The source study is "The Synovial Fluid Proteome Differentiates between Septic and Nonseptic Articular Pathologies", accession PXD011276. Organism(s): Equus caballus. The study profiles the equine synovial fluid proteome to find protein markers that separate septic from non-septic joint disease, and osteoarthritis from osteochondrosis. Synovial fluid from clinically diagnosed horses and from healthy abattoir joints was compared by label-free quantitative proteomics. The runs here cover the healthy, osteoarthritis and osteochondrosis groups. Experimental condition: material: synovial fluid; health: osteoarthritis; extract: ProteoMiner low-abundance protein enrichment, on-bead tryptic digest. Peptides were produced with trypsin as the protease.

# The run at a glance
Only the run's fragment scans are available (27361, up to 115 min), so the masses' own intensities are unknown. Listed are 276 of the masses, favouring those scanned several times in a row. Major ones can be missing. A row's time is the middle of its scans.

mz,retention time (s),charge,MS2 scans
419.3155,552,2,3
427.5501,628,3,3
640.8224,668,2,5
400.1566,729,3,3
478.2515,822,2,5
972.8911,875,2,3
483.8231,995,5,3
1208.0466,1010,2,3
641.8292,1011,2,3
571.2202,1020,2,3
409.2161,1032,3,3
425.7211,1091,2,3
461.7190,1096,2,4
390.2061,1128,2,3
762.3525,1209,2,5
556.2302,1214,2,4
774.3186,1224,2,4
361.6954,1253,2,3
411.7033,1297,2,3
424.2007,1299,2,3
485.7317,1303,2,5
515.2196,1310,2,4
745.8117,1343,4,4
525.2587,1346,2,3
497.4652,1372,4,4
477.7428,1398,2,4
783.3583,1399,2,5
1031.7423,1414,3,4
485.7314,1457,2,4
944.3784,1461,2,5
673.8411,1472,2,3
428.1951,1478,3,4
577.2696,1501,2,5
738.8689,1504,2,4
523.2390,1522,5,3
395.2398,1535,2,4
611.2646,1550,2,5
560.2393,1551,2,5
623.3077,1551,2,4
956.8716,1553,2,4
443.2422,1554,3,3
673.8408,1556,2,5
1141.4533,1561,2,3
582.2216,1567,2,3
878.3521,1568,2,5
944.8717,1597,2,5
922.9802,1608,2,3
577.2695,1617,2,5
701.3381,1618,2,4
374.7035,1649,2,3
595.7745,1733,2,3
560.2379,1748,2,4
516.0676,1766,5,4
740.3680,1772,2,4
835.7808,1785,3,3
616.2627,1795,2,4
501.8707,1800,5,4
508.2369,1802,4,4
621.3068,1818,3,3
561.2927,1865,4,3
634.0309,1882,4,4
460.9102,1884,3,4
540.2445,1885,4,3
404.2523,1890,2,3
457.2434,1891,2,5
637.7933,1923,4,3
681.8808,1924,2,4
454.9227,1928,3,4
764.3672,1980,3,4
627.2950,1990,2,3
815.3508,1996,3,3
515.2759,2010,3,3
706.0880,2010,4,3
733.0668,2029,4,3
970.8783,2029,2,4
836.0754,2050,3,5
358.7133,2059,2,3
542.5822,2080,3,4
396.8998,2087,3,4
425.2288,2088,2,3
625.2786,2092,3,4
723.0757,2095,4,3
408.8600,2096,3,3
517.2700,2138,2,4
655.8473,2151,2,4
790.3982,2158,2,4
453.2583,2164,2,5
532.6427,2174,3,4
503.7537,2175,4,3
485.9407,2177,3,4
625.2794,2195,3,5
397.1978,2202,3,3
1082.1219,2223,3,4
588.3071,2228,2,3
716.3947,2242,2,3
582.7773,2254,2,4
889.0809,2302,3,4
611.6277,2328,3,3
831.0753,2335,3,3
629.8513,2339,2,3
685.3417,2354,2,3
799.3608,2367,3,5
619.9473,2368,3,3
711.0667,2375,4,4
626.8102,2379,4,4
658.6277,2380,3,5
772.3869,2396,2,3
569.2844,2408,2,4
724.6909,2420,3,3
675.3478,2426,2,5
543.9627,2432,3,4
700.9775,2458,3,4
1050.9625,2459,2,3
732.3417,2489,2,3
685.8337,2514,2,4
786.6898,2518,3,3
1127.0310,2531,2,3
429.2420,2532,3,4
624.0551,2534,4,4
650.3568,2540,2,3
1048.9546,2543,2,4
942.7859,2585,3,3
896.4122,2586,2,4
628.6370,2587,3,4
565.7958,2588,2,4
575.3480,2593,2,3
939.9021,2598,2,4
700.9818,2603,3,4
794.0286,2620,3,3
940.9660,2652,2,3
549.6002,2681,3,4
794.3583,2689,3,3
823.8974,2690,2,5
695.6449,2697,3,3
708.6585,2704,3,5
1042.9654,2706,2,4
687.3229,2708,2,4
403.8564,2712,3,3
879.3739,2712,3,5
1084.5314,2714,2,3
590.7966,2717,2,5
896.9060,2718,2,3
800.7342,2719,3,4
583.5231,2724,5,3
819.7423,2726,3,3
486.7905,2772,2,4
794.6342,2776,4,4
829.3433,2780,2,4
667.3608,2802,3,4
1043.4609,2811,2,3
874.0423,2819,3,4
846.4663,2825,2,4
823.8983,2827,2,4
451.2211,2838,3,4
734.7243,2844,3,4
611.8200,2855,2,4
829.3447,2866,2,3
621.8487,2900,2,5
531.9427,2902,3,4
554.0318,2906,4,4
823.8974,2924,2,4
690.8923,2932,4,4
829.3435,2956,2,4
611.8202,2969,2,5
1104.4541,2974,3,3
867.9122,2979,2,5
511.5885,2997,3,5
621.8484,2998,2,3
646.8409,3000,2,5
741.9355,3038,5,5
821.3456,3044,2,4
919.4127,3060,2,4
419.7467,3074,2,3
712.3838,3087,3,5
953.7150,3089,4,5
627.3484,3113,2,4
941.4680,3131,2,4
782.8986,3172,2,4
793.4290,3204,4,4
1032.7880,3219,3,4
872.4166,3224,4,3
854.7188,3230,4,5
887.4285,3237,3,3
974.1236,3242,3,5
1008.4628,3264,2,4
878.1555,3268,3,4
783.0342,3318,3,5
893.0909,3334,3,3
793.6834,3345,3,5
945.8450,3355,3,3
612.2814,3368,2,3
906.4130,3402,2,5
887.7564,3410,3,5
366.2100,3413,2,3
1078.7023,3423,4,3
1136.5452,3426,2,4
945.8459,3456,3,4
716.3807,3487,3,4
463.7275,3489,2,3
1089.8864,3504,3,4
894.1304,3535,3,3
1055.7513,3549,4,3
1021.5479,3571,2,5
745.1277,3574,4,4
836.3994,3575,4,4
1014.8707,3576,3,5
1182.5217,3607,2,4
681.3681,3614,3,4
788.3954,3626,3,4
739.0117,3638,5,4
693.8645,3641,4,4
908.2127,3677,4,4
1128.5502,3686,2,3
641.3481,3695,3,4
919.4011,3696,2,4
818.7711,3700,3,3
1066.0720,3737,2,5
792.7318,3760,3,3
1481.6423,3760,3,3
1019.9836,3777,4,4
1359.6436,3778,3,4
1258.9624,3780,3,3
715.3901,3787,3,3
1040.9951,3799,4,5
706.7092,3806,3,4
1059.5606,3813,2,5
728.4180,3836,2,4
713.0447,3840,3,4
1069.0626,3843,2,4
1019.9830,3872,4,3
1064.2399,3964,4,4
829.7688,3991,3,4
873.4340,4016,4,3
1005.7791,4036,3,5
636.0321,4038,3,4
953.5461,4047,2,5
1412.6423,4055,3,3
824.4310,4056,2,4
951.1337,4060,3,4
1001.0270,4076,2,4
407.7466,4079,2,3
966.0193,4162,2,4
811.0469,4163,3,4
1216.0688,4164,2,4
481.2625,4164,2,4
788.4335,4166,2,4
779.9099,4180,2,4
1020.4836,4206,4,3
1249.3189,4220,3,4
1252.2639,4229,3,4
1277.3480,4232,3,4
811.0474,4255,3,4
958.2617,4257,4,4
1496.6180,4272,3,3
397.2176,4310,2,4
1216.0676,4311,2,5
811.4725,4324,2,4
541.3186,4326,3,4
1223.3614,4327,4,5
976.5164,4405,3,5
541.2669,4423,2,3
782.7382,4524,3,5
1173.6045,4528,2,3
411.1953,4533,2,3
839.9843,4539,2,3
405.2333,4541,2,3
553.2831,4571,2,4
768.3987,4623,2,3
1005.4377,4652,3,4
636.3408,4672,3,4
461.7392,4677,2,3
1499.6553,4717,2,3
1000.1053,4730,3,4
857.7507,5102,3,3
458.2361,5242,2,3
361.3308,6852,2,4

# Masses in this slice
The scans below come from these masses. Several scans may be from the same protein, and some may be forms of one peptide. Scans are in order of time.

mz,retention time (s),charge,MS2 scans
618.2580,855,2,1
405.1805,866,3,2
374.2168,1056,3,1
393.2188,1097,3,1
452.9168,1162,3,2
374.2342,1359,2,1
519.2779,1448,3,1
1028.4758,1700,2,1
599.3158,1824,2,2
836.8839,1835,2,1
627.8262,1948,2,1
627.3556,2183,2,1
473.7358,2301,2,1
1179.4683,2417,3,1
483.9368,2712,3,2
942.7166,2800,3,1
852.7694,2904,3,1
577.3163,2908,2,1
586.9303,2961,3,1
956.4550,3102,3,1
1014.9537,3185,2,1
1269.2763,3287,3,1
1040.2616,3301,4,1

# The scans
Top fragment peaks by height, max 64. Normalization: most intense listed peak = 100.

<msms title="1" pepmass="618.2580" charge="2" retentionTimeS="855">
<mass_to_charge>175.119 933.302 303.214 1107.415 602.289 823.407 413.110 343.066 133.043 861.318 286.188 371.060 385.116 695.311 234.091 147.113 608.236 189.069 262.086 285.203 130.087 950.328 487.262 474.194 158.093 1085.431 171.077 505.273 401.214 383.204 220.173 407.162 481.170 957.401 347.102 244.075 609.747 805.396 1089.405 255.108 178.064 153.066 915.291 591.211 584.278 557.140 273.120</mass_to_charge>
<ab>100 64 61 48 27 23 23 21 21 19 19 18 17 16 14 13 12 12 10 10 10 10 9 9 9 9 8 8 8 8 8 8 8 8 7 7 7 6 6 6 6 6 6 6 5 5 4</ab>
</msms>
Peptide matches:
1. C(cam)TEGFNSDRK + a sodium ion in place of a proton (+21.982 Da) (site open) | 0.90
Identified fragments: 933.30 [b8], 303.21 [y2], 602.29 [y5-NH3], 823.41 [y7], 413.11 [b3], 133.04 [a1], 286.19 [y2-NH3], 385.12 [a3], 234.09 [a2], 147.11 [y1], 262.09 [b2], 285.20 [y2-H2O], 130.09 [y1-NH3], 487.26 [y4-H2O], 505.27 [y4], 401.21 [y3-NH3], 957.40 [y8-NH3], 244.08 [b2-H2O], 609.75 [prec-NH3(2+)], 805.40 [y7-H2O], 1089.41 [b9], 915.29 [b8-H2O]

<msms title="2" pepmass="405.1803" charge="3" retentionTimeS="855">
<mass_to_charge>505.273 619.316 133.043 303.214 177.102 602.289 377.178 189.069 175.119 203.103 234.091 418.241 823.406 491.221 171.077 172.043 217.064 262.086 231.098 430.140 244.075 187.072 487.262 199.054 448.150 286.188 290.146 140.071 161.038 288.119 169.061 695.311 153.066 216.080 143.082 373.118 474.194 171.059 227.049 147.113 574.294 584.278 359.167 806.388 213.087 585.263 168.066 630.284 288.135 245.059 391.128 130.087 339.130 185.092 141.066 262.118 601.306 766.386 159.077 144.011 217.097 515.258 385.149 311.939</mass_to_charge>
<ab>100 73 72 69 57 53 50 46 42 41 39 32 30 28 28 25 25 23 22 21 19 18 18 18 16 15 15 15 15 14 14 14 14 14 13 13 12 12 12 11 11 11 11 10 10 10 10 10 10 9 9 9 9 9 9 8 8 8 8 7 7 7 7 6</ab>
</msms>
Compared with scan 1, the neutral mass is about 21.98 Da lighter. The peaks in common include that scan's b2, y1, y2, y4 and y7. Moved by the same mass: scan 1's b3 to 391.13.
Peptide matches:
1. C(cam)TEGFNSDRK | 0.99
Identified fragments: 505.27 [y4], 619.32 [y5], 133.04 [a1], 303.21 [y2], 602.29 [y5-NH3], 203.10 [int(TE-CO)], 234.09 [a2], 418.24 [y3], 823.41 [y7], 262.09 [b2], 231.10 [int(TE)], 430.14 [b4-H2O], 244.08 [b2-H2O], 187.07 [int(EG)], 487.26 [y4-H2O], 448.15 [b4], 286.19 [y2-NH3], 288.12 [int(TEG)], 169.06 [int(EG-H2O)], 373.12 [b3-H2O], 147.11 [y1], 359.17 [int(SDR)], 213.09 [int(TE-H2O)], 391.13 [b3], 130.09 [y1-NH3], 262.12 [int(FN)], 601.31 [y5-H2O], 766.39 [y6], 159.08 [int(EG-CO)]

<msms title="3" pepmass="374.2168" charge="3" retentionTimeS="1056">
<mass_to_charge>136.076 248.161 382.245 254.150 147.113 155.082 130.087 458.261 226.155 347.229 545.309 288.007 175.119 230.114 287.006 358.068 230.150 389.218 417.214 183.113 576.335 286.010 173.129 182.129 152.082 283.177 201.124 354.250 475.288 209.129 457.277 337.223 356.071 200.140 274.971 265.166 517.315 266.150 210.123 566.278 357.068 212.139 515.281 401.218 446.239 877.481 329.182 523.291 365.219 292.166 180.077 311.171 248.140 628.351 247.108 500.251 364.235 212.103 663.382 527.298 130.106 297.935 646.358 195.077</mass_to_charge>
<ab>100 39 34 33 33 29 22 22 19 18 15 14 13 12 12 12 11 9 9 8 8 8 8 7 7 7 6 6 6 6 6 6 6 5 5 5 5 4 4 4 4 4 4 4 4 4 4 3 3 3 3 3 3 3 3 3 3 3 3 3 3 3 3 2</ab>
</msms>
Peptide matches:
1. KPGVYTQVTK | 0.99
Identified fragments: 136.08 [immonium Y], 248.16 [y2], 382.25 [b4], 254.15 [int(PGV)], 147.11 [y1], 155.08 [int(PG)], 130.09 [y1-NH3], 458.26 [y4-NH3], 226.16 [b2], 347.23 [y3], 545.31 [b5], 230.11 [int(TQ)], 230.15 [y2-H2O], 417.21 [int(PGVY)], 183.11 [b4-NH3(2+)], 576.34 [y5], 173.13 [int(VT-CO)], 283.18 [b3], 201.12 [int(VT)], 354.25 [a4], 475.29 [y4], 209.13 [b2-NH3], 457.28 [y4-H2O], 265.17 [b3-H2O], 517.32 [a5], 266.15 [b3-NH3], 877.48 [y8-H2O], 329.18 [int(TQV)], 365.22 [b4-NH3], 311.17 [int(TQV-H2O)], 628.35 [b6-H2O], 364.24 [b4-H2O], 212.10 [int(TQ-H2O)], 527.30 [b5-H2O], 646.36 [b6]

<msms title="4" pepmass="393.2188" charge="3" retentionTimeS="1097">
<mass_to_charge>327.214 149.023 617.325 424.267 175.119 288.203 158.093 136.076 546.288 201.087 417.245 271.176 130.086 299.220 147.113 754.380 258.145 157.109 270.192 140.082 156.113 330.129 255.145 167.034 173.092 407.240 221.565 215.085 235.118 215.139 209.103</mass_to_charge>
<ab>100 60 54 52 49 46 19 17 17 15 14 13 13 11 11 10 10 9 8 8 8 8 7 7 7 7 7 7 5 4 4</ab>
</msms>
Peptide matches:
1. RLGPHAEELR | 0.99
Identified fragments: 327.21 [b3], 617.33 [y5], 424.27 [b4], 175.12 [y1], 288.20 [y2], 158.09 [y1-NH3], 546.29 [y4], 201.09 [int(AE)], 417.25 [y3], 271.18 [y2-NH3], 299.22 [a3], 754.38 [y6], 157.11 [y1-H2O], 270.19 [b2], 330.13 [int(AEE)], 173.09 [int(AE-CO)], 407.24 [b4-NH3], 235.12 [int(PH)], 209.10 [int(HA)]

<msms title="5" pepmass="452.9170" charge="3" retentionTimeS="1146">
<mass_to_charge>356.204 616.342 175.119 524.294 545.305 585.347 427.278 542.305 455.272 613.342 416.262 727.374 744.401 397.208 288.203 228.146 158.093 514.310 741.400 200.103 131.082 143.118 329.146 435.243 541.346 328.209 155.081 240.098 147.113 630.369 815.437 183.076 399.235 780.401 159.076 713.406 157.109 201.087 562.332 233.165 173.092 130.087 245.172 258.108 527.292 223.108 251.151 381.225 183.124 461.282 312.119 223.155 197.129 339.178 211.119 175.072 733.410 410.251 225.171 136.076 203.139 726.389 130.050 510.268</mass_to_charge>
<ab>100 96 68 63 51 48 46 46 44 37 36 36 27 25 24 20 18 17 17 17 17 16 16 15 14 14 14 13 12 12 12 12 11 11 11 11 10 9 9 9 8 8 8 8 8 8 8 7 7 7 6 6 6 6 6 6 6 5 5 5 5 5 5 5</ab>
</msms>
Peptide matches:
1. RAQVSAQAEQLR | 0.99
Identified fragments: 356.20 [b3], 616.34 [y5], 175.12 [y1], 524.29 [b5-H2O], 545.31 [y4], 585.35 [a6], 427.28 [a4], 542.31 [b5], 455.27 [b4], 613.34 [b6], 416.26 [y3], 727.37 [y6-NH3], 744.40 [y6], 288.20 [y2], 228.15 [b2], 158.09 [y1-NH3], 514.31 [a5], 741.40 [b7], 200.10 [int(AQ)], 131.08 [int(SA-CO)], 329.15 [int(QAE)], 328.21 [a3], 240.10 [int(EQ-H2O)], 815.44 [y7], 183.08 [int(AE-H2O)], 399.24 [y3-NH3], 159.08 [int(SA)], 713.41 [a7], 157.11 [y1-H2O], 201.09 [int(AE)], 173.09 [int(AE-CO)], 258.11 [int(EQ)], 527.29 [y4-H2O], 339.18 [b3-NH3], 211.12 [b2-NH3], 726.39 [y6-H2O]

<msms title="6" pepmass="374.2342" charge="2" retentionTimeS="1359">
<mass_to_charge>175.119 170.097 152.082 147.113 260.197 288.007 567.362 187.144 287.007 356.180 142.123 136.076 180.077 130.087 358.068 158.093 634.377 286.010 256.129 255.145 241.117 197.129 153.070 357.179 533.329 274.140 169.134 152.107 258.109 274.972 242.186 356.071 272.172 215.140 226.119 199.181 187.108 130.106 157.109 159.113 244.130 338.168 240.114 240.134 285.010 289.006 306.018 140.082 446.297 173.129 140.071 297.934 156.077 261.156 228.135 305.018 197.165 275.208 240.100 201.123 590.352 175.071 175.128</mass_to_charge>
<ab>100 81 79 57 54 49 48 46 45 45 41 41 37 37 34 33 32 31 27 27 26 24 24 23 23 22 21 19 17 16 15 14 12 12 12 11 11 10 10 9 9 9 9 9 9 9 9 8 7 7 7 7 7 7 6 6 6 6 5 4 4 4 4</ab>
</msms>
Peptide matches:
1. LTSSVLK | 0.95
Identified fragments: 147.11 [y1], 260.20 [y2], 187.14 [a2], 130.09 [y1-NH3], 634.38 [y6], 256.13 [int(SSV-H2O)], 197.13 [b2-H2O], 533.33 [y5], 274.14 [int(SSV)], 242.19 [y2-H2O], 215.14 [b2], 446.30 [y4]

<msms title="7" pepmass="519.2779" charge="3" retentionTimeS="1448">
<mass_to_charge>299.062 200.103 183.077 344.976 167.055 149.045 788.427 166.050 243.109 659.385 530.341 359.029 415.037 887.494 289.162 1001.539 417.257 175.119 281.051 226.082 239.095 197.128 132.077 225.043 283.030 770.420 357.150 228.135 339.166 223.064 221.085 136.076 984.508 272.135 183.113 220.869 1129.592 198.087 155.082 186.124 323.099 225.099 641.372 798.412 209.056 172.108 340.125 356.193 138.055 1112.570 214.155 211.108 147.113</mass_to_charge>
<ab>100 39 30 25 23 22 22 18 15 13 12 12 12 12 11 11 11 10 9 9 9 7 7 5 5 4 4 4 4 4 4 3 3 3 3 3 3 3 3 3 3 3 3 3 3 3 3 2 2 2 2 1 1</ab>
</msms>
Peptide matches:
1. AQINQNVEELKNR | 0.99
Identified fragments: 200.10 [b2], 183.08 [b2-NH3], 788.43 [y6], 659.39 [y5], 530.34 [y4], 887.49 [y7], 289.16 [y2], 1001.54 [y8], 417.26 [y3], 175.12 [y1], 770.42 [y6-H2O], 357.15 [int(NQN)], 984.51 [y8-NH3], 272.14 [y2-NH3], 1129.59 [y9], 641.37 [y5-H2O], 172.11 [a2], 356.19 [int(QIN)], 1112.57 [y9-NH3]

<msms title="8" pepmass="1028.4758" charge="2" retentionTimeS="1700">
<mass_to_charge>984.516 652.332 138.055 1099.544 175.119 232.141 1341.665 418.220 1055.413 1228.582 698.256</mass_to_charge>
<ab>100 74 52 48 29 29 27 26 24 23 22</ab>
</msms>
Peptide matches:
1. QC(cam)TSTHLEDGKFPHWGR | 0.75
Identified fragments: 984.52 [y8], 652.33 [y5], 1099.54 [y9], 175.12 [y1], 232.14 [y2], 1341.67 [y11], 418.22 [y3], 1055.41 [b9-NH3], 1228.58 [y10], 698.26 [b6-NH3]

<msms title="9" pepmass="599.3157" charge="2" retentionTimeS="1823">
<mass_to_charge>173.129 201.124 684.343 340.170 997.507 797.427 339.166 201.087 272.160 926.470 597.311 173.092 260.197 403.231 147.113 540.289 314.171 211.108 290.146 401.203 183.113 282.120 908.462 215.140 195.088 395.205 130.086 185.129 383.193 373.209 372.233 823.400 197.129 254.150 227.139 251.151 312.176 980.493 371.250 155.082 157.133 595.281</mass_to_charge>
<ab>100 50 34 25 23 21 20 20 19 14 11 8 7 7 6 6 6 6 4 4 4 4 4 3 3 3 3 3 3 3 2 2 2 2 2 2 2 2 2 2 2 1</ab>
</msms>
Peptide matches:
1. SLAELSGHLDR | 0.99
Identified fragments: 173.13 [a2], 201.12 [b2], 684.34 [y6], 997.51 [y9], 797.43 [y7], 201.09 [int(AE)], 272.16 [b3], 926.47 [y8], 597.31 [y5], 173.09 [int(AE-CO)], 403.23 [y3], 540.29 [y4], 314.17 [int(LAE)], 290.15 [y2], 401.20 [b4], 183.11 [b2-H2O], 282.12 [int(SGH)], 908.46 [y8-H2O], 195.09 [int(GH)], 395.21 [int(LSGH)], 185.13 [int(LA)], 383.19 [b4-H2O], 373.21 [a4], 254.15 [b3-H2O], 251.15 [int(HL)], 157.13 [int(LA-CO)]

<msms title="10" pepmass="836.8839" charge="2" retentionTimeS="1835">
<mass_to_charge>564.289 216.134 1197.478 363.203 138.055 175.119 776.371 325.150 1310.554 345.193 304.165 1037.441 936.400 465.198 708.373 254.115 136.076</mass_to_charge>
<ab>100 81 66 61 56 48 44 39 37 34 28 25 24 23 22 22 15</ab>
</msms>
Peptide matches:
1. SKFIC(cam)TC(cam)PDGFQGR | 0.99
Identified fragments: 564.29 [y5], 216.13 [b2], 1197.48 [y10], 363.20 [b3], 175.12 [y1], 776.37 [y7], 1310.55 [y11], 345.19 [b3-H2O], 1037.44 [y9], 936.40 [y8]

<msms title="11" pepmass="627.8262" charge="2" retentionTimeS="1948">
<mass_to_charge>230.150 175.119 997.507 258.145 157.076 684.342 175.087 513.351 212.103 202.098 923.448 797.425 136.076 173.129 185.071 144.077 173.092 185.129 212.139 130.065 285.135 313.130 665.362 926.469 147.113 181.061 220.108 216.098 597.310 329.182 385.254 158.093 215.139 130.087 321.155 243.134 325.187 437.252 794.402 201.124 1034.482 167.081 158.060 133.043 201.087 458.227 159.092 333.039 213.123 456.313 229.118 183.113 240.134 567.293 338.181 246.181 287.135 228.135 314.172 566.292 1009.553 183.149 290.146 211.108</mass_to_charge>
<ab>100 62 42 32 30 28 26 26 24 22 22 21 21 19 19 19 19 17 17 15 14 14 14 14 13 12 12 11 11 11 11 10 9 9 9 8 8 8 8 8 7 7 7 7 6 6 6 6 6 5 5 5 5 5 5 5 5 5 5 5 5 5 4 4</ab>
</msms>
Relative to scan 9, this peptide measures about 57.02 Da heavier. The peaks in common include scan 9's y2, y5, y6, y7, y8 and y9. Moved by the same mass: scan 9's b2 to 258.15, b3 to 329.18, b4 to 458.23.
Peptide matches:
1. (cam)-SLAELSGHLDR | 0.70
Identified fragments: 230.15 [a2], 175.12 [y1], 997.51 [y9], 258.15 [b2], 684.34 [y6], 797.43 [y7], 926.47 [y8], 597.31 [y5], 329.18 [b3], 158.09 [y1-NH3], 458.23 [b4], 240.13 [b2-H2O], 314.17 [int(LAE)], 290.15 [y2]

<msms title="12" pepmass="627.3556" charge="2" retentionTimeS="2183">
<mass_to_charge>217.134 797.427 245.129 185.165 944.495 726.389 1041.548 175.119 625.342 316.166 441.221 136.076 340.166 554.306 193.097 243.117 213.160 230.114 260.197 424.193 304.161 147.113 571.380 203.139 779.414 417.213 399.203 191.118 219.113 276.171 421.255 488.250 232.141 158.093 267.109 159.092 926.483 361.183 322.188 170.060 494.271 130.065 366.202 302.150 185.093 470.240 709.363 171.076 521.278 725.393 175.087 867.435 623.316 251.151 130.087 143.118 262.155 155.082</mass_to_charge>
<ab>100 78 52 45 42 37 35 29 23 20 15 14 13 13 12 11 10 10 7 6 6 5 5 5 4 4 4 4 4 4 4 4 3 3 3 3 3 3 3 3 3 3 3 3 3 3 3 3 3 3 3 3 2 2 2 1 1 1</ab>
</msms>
Peptide matches:
1. LVPFATALHER | 0.99
Identified fragments: 217.13 [int(PF-CO)], 797.43 [y7], 245.13 [int(PF)], 185.17 [a2], 944.50 [y8], 726.39 [y6], 1041.55 [y9], 175.12 [y1], 625.34 [y5], 316.17 [int(PFA)], 441.22 [y3], 554.31 [y4], 213.16 [b2], 424.19 [y3-NH3], 304.16 [y2], 779.41 [y7-H2O], 417.21 [int(PFAT)], 191.12 [int(FA-CO)], 219.11 [int(FA)], 488.25 [int(PFATA)], 158.09 [y1-NH3], 267.11 [int(HE)], 926.48 [y8-H2O], 322.19 [int(ALH)], 709.36 [y6-NH3], 521.28 [y9(2+)], 251.15 [int(LH)]

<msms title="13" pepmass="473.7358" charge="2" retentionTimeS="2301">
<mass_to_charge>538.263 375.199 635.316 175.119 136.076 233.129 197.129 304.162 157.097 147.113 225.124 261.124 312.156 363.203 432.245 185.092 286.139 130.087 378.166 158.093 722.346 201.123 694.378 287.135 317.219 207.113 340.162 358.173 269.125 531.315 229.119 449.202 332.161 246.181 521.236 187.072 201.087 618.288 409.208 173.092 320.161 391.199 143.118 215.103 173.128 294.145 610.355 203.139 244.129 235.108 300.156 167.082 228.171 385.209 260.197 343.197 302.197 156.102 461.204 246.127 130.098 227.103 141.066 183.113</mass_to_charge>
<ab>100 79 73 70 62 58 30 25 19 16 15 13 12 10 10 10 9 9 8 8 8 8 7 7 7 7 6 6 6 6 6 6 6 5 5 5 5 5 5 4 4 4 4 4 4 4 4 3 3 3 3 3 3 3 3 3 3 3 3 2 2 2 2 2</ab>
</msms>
Peptide matches:
1. (pyro)-QLSPYAER | 0.99
Identified fragments: 538.26 [y4], 375.20 [y3], 635.32 [y5], 175.12 [y1], 136.08 [immonium Y], 197.13 [a2], 304.16 [y2], 157.10 [int(SP-CO)], 225.12 [b2], 261.12 [y4-NH3(2+)], 312.16 [b3], 185.09 [int(SP)], 158.09 [y1-NH3], 722.35 [y6], 201.12 [int(LS)], 287.14 [y2-NH3], 207.11 [b2-H2O], 358.17 [y3-NH3], 332.16 [int(PYA)], 521.24 [y4-NH3], 201.09 [int(AE)], 618.29 [y5-NH3], 409.21 [b4], 173.09 [int(AE-CO)], 391.20 [b4-H2O], 173.13 [int(LS-CO)], 294.15 [b3-H2O], 235.11 [int(YA)], 167.08 [int(SP-H2O)], 461.20 [int(PYAE)], 183.11 [int(LS-H2O)]
Probable second peptide in the scan: VKDLATVYVDAVK/3 at m/z 474.27, with 147.11 [y1], 228.17 [b2], 246.18 [y2], 317.22 [y3], 343.20 [b3], 432.25 [y4], 531.32 [y5], 694.38 [y6]

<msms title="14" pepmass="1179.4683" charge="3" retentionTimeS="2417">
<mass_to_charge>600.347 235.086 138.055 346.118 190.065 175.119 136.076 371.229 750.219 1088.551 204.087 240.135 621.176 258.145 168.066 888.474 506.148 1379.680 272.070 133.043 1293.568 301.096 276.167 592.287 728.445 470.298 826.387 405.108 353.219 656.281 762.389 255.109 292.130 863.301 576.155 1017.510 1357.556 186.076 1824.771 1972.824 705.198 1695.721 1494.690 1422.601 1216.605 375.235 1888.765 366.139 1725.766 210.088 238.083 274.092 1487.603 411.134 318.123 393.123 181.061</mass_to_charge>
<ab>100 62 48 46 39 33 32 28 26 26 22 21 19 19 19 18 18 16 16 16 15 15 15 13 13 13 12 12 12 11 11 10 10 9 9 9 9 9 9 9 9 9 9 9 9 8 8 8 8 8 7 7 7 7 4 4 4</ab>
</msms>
Peptide matches:
1. (cam)-C(cam)QC(cam)DELC(cam)SYYQSC(cam)C(cam)ADYQAEC(cam)KPQVTR | 0.75
Identified fragments: 600.35 [y5], 346.12 [b2], 190.07 [a1], 175.12 [y1], 136.08 [immonium Y], 750.22 [b5], 1088.55 [y9], 621.18 [b4], 888.47 [y7], 506.15 [b3], 1379.68 [y11], 133.04 [immonium C(cam)], 276.17 [y2], 728.45 [y6], 405.11 [int(C(cam)DE)], 292.13 [int(YQ)], 863.30 [b6], 1017.51 [y8], 1972.82 [y16], 1494.69 [y12], 1216.61 [y10], 375.24 [y3], 1725.77 [y14], 411.13 [int(C(cam)SY)], 318.12 [a2], 393.12 [int(C(cam)SY-H2O)]

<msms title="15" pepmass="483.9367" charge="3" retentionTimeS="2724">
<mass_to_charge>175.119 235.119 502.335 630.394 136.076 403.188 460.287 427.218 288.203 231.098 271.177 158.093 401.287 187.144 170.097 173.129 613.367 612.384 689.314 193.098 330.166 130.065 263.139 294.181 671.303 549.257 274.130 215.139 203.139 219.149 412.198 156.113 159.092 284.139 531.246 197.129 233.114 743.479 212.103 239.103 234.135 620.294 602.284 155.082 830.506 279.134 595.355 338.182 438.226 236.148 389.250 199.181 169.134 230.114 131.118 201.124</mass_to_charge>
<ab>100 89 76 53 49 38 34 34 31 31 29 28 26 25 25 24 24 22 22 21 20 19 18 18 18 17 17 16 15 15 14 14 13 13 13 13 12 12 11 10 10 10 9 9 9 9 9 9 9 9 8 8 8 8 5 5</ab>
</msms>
Peptide matches:
1. HPWQASLQTLLR | 0.99
Identified fragments: 175.12 [y1], 235.12 [b2], 502.34 [y4], 630.39 [y5], 403.19 [b3-H2O], 288.20 [y2], 271.18 [y2-NH3], 158.09 [y1-NH3], 401.29 [y3], 187.14 [int(TL-CO)], 173.13 [int(SL-CO)], 613.37 [y5-NH3], 612.38 [y5-H2O], 689.31 [b6-H2O], 549.26 [b4], 215.14 [int(TL)], 412.20 [int(PWQ)], 159.09 [immonium W], 284.14 [int(PW)], 531.25 [b4-H2O], 197.13 [int(TL-H2O)], 743.48 [y6], 212.10 [int(QT-H2O)], 620.29 [b5], 602.28 [b5-H2O], 830.51 [y7], 230.11 [int(QT)], 201.12 [int(SL)]

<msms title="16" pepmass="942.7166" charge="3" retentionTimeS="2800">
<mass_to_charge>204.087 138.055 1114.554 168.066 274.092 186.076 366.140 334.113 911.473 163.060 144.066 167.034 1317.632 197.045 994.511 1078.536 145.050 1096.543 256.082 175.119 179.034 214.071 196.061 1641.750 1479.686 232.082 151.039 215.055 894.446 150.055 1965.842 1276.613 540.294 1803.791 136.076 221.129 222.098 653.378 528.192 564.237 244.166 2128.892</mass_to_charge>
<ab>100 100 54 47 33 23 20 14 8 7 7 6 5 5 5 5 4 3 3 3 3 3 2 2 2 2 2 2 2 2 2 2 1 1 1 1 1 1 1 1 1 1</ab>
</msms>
Peptide matches:
1. NGSLFAFR, glycosylated (about 1914 Da of glycan, composition uncertain), taking the precursor as the M+1 isotope peak | 0.90
Identified fragments: 204.09 [HexNAc oxonium], 138.06 [HexNAc fragment oxonium], 1114.55 [Y1], 168.07 [HexNAc-2H2O oxonium], 274.09 [NeuAc-H2O oxonium], 186.08 [HexNAc-H2O oxonium], 366.14 [HexHexNAc oxonium], 911.47 [Y0], 144.07 [HexNAc fragment oxonium], 1317.63 [Y2], 175.12 [y1], 1641.75 [Y4], 1479.69 [Y3], 540.29 [y4], 1803.79 [Y5], 653.38 [y5], 528.19 [Hex2HexNAc oxonium]

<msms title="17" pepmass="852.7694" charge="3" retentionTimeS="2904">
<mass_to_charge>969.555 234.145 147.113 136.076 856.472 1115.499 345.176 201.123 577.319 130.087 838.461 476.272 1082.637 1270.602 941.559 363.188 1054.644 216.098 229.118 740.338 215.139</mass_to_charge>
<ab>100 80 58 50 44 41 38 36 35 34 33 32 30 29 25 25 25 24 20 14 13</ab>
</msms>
Peptide matches:
1. GMIRPLSTLIGSSQSC(cam)QYTLESK | 0.90
Identified fragments: 969.56 [b9], 234.15 [y2], 147.11 [y1], 136.08 [immonium Y], 856.47 [b8], 1115.50 [y9], 345.18 [y3-H2O], 201.12 [int(LS)], 577.32 [y5], 130.09 [y1-NH3], 838.46 [b8-H2O], 476.27 [y4], 1082.64 [b10], 941.56 [a9], 363.19 [y3], 1054.64 [a10], 216.10 [int(SQ)], 215.14 [int(TL)]

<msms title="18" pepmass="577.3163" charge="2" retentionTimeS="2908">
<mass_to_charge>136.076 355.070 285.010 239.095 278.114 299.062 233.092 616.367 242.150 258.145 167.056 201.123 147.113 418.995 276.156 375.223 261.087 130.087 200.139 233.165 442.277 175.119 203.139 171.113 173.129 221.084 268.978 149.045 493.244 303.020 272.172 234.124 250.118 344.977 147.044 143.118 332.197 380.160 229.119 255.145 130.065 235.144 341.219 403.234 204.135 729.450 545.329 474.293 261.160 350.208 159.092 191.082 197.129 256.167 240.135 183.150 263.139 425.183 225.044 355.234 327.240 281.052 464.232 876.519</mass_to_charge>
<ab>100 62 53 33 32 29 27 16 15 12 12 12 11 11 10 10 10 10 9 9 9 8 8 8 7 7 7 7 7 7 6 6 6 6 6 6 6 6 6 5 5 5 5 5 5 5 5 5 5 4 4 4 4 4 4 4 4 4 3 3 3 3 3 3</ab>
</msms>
Peptide matches:
1. YNFIAAVVEK | 0.99
Identified fragments: 136.08 [immonium Y], 278.11 [b2], 616.37 [y6], 242.15 [int(AAV)], 258.15 [y2-H2O], 147.11 [y1], 276.16 [y2], 375.22 [y3], 261.09 [b2-NH3], 130.09 [y1-NH3], 250.12 [a2], 332.20 [int(FIA)], 341.22 [int(AAVV)], 403.23 [int(FIAA)], 729.45 [y7], 545.33 [y5], 474.29 [y4], 256.17 [int(IAA)], 425.18 [b3], 355.23 [int(IAAV)], 876.52 [y8]

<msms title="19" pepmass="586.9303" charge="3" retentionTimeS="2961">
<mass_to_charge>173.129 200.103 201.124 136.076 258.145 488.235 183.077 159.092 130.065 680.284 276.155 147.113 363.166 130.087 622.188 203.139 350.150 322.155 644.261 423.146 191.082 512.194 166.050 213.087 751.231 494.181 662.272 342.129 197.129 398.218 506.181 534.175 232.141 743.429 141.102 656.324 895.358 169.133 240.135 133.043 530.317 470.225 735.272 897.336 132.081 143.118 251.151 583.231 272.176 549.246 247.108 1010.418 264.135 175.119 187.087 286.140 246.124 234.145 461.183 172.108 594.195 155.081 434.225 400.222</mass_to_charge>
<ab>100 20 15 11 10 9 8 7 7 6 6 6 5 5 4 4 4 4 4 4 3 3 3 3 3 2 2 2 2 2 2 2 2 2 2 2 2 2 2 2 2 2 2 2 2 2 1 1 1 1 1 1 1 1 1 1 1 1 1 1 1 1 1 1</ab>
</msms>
Peptide matches:
1. SIAQYWLGC(cam)PAPDEK, carrying an aluminium ion in place of three protons (+23.958 Da) at an undetermined site | 0.90
Identified fragments: 173.13 [a2], 200.10 [int(AQ)], 201.12 [b2], 136.08 [immonium Y], 258.15 [y2-H2O], 159.09 [immonium W], 680.28 [y6], 276.16 [y2], 147.11 [y1], 363.17 [int(AQY)], 130.09 [y1-NH3], 350.15 [int(YW)], 322.16 [int(YW-CO)], 512.19 [y4], 494.18 [y4-H2O], 662.27 [y6-H2O], 534.18 [int(PAPD(al)E)], 133.04 [immonium C(cam)], 897.34 [y8], 583.23 [y5], 549.25 [int(AQYW)], 1010.42 [y9], 172.11 [int(AQ-CO)], 400.22 [b4]

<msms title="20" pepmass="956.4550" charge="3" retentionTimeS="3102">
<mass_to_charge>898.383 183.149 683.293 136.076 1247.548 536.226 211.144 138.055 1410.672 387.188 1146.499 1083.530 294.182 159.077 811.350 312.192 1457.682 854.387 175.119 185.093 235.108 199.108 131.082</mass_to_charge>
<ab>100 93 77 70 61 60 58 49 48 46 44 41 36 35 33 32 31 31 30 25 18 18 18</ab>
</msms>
Peptide matches:
1. SALDVAGPKEDPTEPLTTFSQFGSC(cam)GR | 0.90
Identified fragments: 898.38 [y8], 183.15 [int(PL-CO)], 683.29 [y6], 1247.55 [y11], 536.23 [y5], 211.14 [int(PL)], 1410.67 [b14], 387.19 [b4], 1146.50 [y10], 1083.53 [b11], 294.18 [int(PLT-H2O)], 159.08 [b2], 811.35 [y7], 312.19 [int(PLT)], 1457.68 [y13], 175.12 [y1], 235.11 [int(FS)], 199.11 [int(PT)], 131.08 [a2]

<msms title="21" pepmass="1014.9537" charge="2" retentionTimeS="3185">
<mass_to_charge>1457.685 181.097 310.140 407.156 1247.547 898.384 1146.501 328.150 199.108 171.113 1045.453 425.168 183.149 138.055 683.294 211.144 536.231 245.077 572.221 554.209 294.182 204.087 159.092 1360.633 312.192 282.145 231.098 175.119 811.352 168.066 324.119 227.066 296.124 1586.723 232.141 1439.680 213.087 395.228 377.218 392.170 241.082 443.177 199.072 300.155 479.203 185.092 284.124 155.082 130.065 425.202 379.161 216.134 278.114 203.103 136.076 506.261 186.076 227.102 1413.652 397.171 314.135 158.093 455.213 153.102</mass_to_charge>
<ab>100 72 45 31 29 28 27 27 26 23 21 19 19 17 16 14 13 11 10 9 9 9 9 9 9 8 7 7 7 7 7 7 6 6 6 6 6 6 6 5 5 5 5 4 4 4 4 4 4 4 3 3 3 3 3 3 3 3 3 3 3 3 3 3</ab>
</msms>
Against scan 20, the neutral mass is about 838.45 Da lighter. The peaks in common include that scan's y1, y6, y7, y8, y10, y11 and y13. Shifted by that mass: scan 20's b11 to 245.08 (b2 here), b14 to 572.22 (b5 here).
Peptide matches:
1. EDPTEPLTTFSQFGSC(cam)GR | 0.99
Identified fragments: 1457.69 [y13], 181.10 [int(PT-H2O)], 310.14 [int(PTE-H2O)], 1247.55 [y11], 898.38 [y8], 1146.50 [y10], 328.15 [int(PTE)], 199.11 [int(PT)], 171.11 [int(PT-CO)], 1045.45 [y9], 425.17 [b4-H2O], 183.15 [int(PL-CO)], 683.29 [y6], 211.14 [int(PL)], 245.08 [b2], 572.22 [b5], 554.21 [b5-H2O], 294.18 [int(PLT-H2O)], 1360.63 [y12], 312.19 [int(PLT)], 231.10 [int(TE)], 175.12 [y1], 811.35 [y7], 324.12 [b3-H2O], 227.07 [b2-H2O], 1586.72 [y14], 232.14 [y2], 1439.68 [y13-H2O], 213.09 [int(DP)], 392.17 [y3], 443.18 [b4], 479.20 [y4], 185.09 [int(DP-CO)], 425.20 [int(PTEP)], 203.10 [int(TT)], 227.10 [int(EP)], 314.14 [a3], 158.09 [y1-NH3]

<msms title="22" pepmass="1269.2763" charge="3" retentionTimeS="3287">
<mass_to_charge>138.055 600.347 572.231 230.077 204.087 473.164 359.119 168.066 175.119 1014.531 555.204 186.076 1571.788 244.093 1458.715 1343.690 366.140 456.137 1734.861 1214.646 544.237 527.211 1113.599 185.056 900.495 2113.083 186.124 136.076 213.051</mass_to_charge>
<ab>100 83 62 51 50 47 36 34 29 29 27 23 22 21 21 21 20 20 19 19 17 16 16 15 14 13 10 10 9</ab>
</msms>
Peptide matches:
1. DNENVVGEYSSELEKHQLYIDETVNSNVPTNIR | 0.90
Identified fragments: 600.35 [y5], 572.23 [b5], 230.08 [b2], 473.16 [b4], 359.12 [b3], 175.12 [y1], 1014.53 [y9], 555.20 [b5-NH3], 1571.79 [y14], 244.09 [int(NE)], 1458.72 [y13], 1343.69 [y12], 456.14 [b4-NH3], 1734.86 [y15], 1214.65 [y11], 544.24 [a5], 1113.60 [y10], 900.50 [y8], 2113.08 [y18], 136.08 [immonium Y], 213.05 [b2-NH3]

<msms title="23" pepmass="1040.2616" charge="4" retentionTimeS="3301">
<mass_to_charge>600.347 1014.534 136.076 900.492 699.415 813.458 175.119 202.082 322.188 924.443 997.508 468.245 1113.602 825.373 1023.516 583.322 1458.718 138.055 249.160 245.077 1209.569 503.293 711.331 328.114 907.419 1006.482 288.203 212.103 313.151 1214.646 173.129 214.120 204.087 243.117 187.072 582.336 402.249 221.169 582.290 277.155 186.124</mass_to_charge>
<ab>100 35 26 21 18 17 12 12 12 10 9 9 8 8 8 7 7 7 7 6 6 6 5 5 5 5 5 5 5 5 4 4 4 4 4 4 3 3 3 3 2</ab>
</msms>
Against scan 22, this peptide measures about 352.21 Da heavier. The peaks in common include scan 22's y1, y5, y8, y9, y10, y11 and y13. Shifted by that mass: scan 22's b2 to 582.29 (b5 here), b3 to 711.33 (b6 here), b4 to 825.37 (b7 here), b5 to 924.44 (b8 here).
Peptide matches:
1. (pyro)-QLKDNENVVGEYSSELEKHQLYIDETVNSNVPTNIR | 0.99
Identified fragments: 600.35 [y5], 1014.53 [y9], 136.08 [immonium Y], 900.49 [y8], 699.42 [y6], 813.46 [y7], 175.12 [y1], 202.08 [int(NS)], 924.44 [b8], 997.51 [y9-NH3], 468.25 [b4], 1113.60 [y10], 825.37 [b7], 1023.52 [b9], 583.32 [y5-NH3], 1458.72 [y13], 249.16 [int(LY-CO)], 245.08 [int(DE)], 1209.57 [b11], 503.29 [y4], 711.33 [b6], 907.42 [b8-NH3], 1006.48 [b9-NH3], 288.20 [y2], 313.15 [int(PTN)], 1214.65 [y11], 214.12 [int(NV)], 187.07 [int(GE)], 582.34 [y5-H2O], 402.25 [y3], 582.29 [b5], 277.16 [int(LY)], 186.12 [int(NV-CO)]

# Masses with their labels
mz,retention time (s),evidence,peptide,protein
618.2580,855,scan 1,C(cam)TEGFNSDRK + a sodium ion in place of a proton (+21.982 Da) (site open),VTN
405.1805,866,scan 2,C(cam)TEGFNSDRK,VTN
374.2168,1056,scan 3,KPGVYTQVTK,HABP2
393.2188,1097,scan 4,RLGPHAEELR,APOA4
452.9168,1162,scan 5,RAQVSAQAEQLR,APOA4
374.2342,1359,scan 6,LTSSVLK,APOB
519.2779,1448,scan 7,AQINQNVEELKNR,APOA4
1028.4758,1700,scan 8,QC(cam)TSTHLEDGKFPHWGR (uncertain),-
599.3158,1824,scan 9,SLAELSGHLDR,APOA4
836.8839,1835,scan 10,SKFIC(cam)TC(cam)PDGFQGR,HABP2
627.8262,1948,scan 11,(cam)-SLAELSGHLDR (uncertain),"APOA4, if the peptide is right"
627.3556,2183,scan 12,LVPFATALHER,APOA4
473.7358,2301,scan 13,(pyro)-QLSPYAER,APOA4
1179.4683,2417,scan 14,(cam)-C(cam)QC(cam)DELC(cam)SYYQSC(cam)C(cam)ADYQAEC(cam)KPQVTR (uncertain),"VTN, if the peptide is right"
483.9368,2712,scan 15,HPWQASLQTLLR,HABP2
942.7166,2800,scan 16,"NGSLFAFR plus an N-glycan near 1914 Da; its composition is open, taking the precursor as the M+1 isotope peak",VTN
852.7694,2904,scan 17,GMIRPLSTLIGSSQSC(cam)QYTLESK,APOB
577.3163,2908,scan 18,YNFIAAVVEK,HTRA4
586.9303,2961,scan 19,SIAQYWLGC(cam)PAPDEK with an aluminium ion in place of three protons (+23.958 Da); the site is not settled,VTN
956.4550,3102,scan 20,SALDVAGPKEDPTEPLTTFSQFGSC(cam)GR,HABP2
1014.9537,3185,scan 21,EDPTEPLTTFSQFGSC(cam)GR,HABP2
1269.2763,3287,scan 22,DNENVVGEYSSELEKHQLYIDETVNSNVPTNIR,FGB
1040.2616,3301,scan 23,(pyro)-QLKDNENVVGEYSSELEKHQLYIDETVNSNVPTNIR,FGB

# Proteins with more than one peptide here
- Scans 1, 2, 16 and 19: 3 peptides of Vitronectin (VTN, F6V881). These scans cover residues 28-37, 173-180 and 471-485 of its 485 residues. Scan 14 may belong here too.
- Scans 3, 10, 15, 20 and 21: 5 peptides of Factor VII-activating protease (HABP2, A0A5F5PJC3). These scans cover residues 131-144, 236-262, 284-295 and 495-504 of its 519 residues.
- Scans 4, 5, 7, 9, 12 and 13: 6 peptides of Apolipoprotein A-IV (APOA4, A0A5F5PEE6). These scans cover residues 80-90, 134-154, 156-163, 188-200 and 288-298 of its 381 residues. Scan 11 may belong here too.
- Scans 6 and 17: 2 peptides of Apolipoprotein B (APOB, A0A3Q2HRX3). These scans cover residues 225-247 and 501-507 of its 4562 residues.
- Scans 22 and 23: 2 peptides of Fibrinogen beta chain (FGB, F6PH38). These scans cover residues 165-200 of its 495 residues.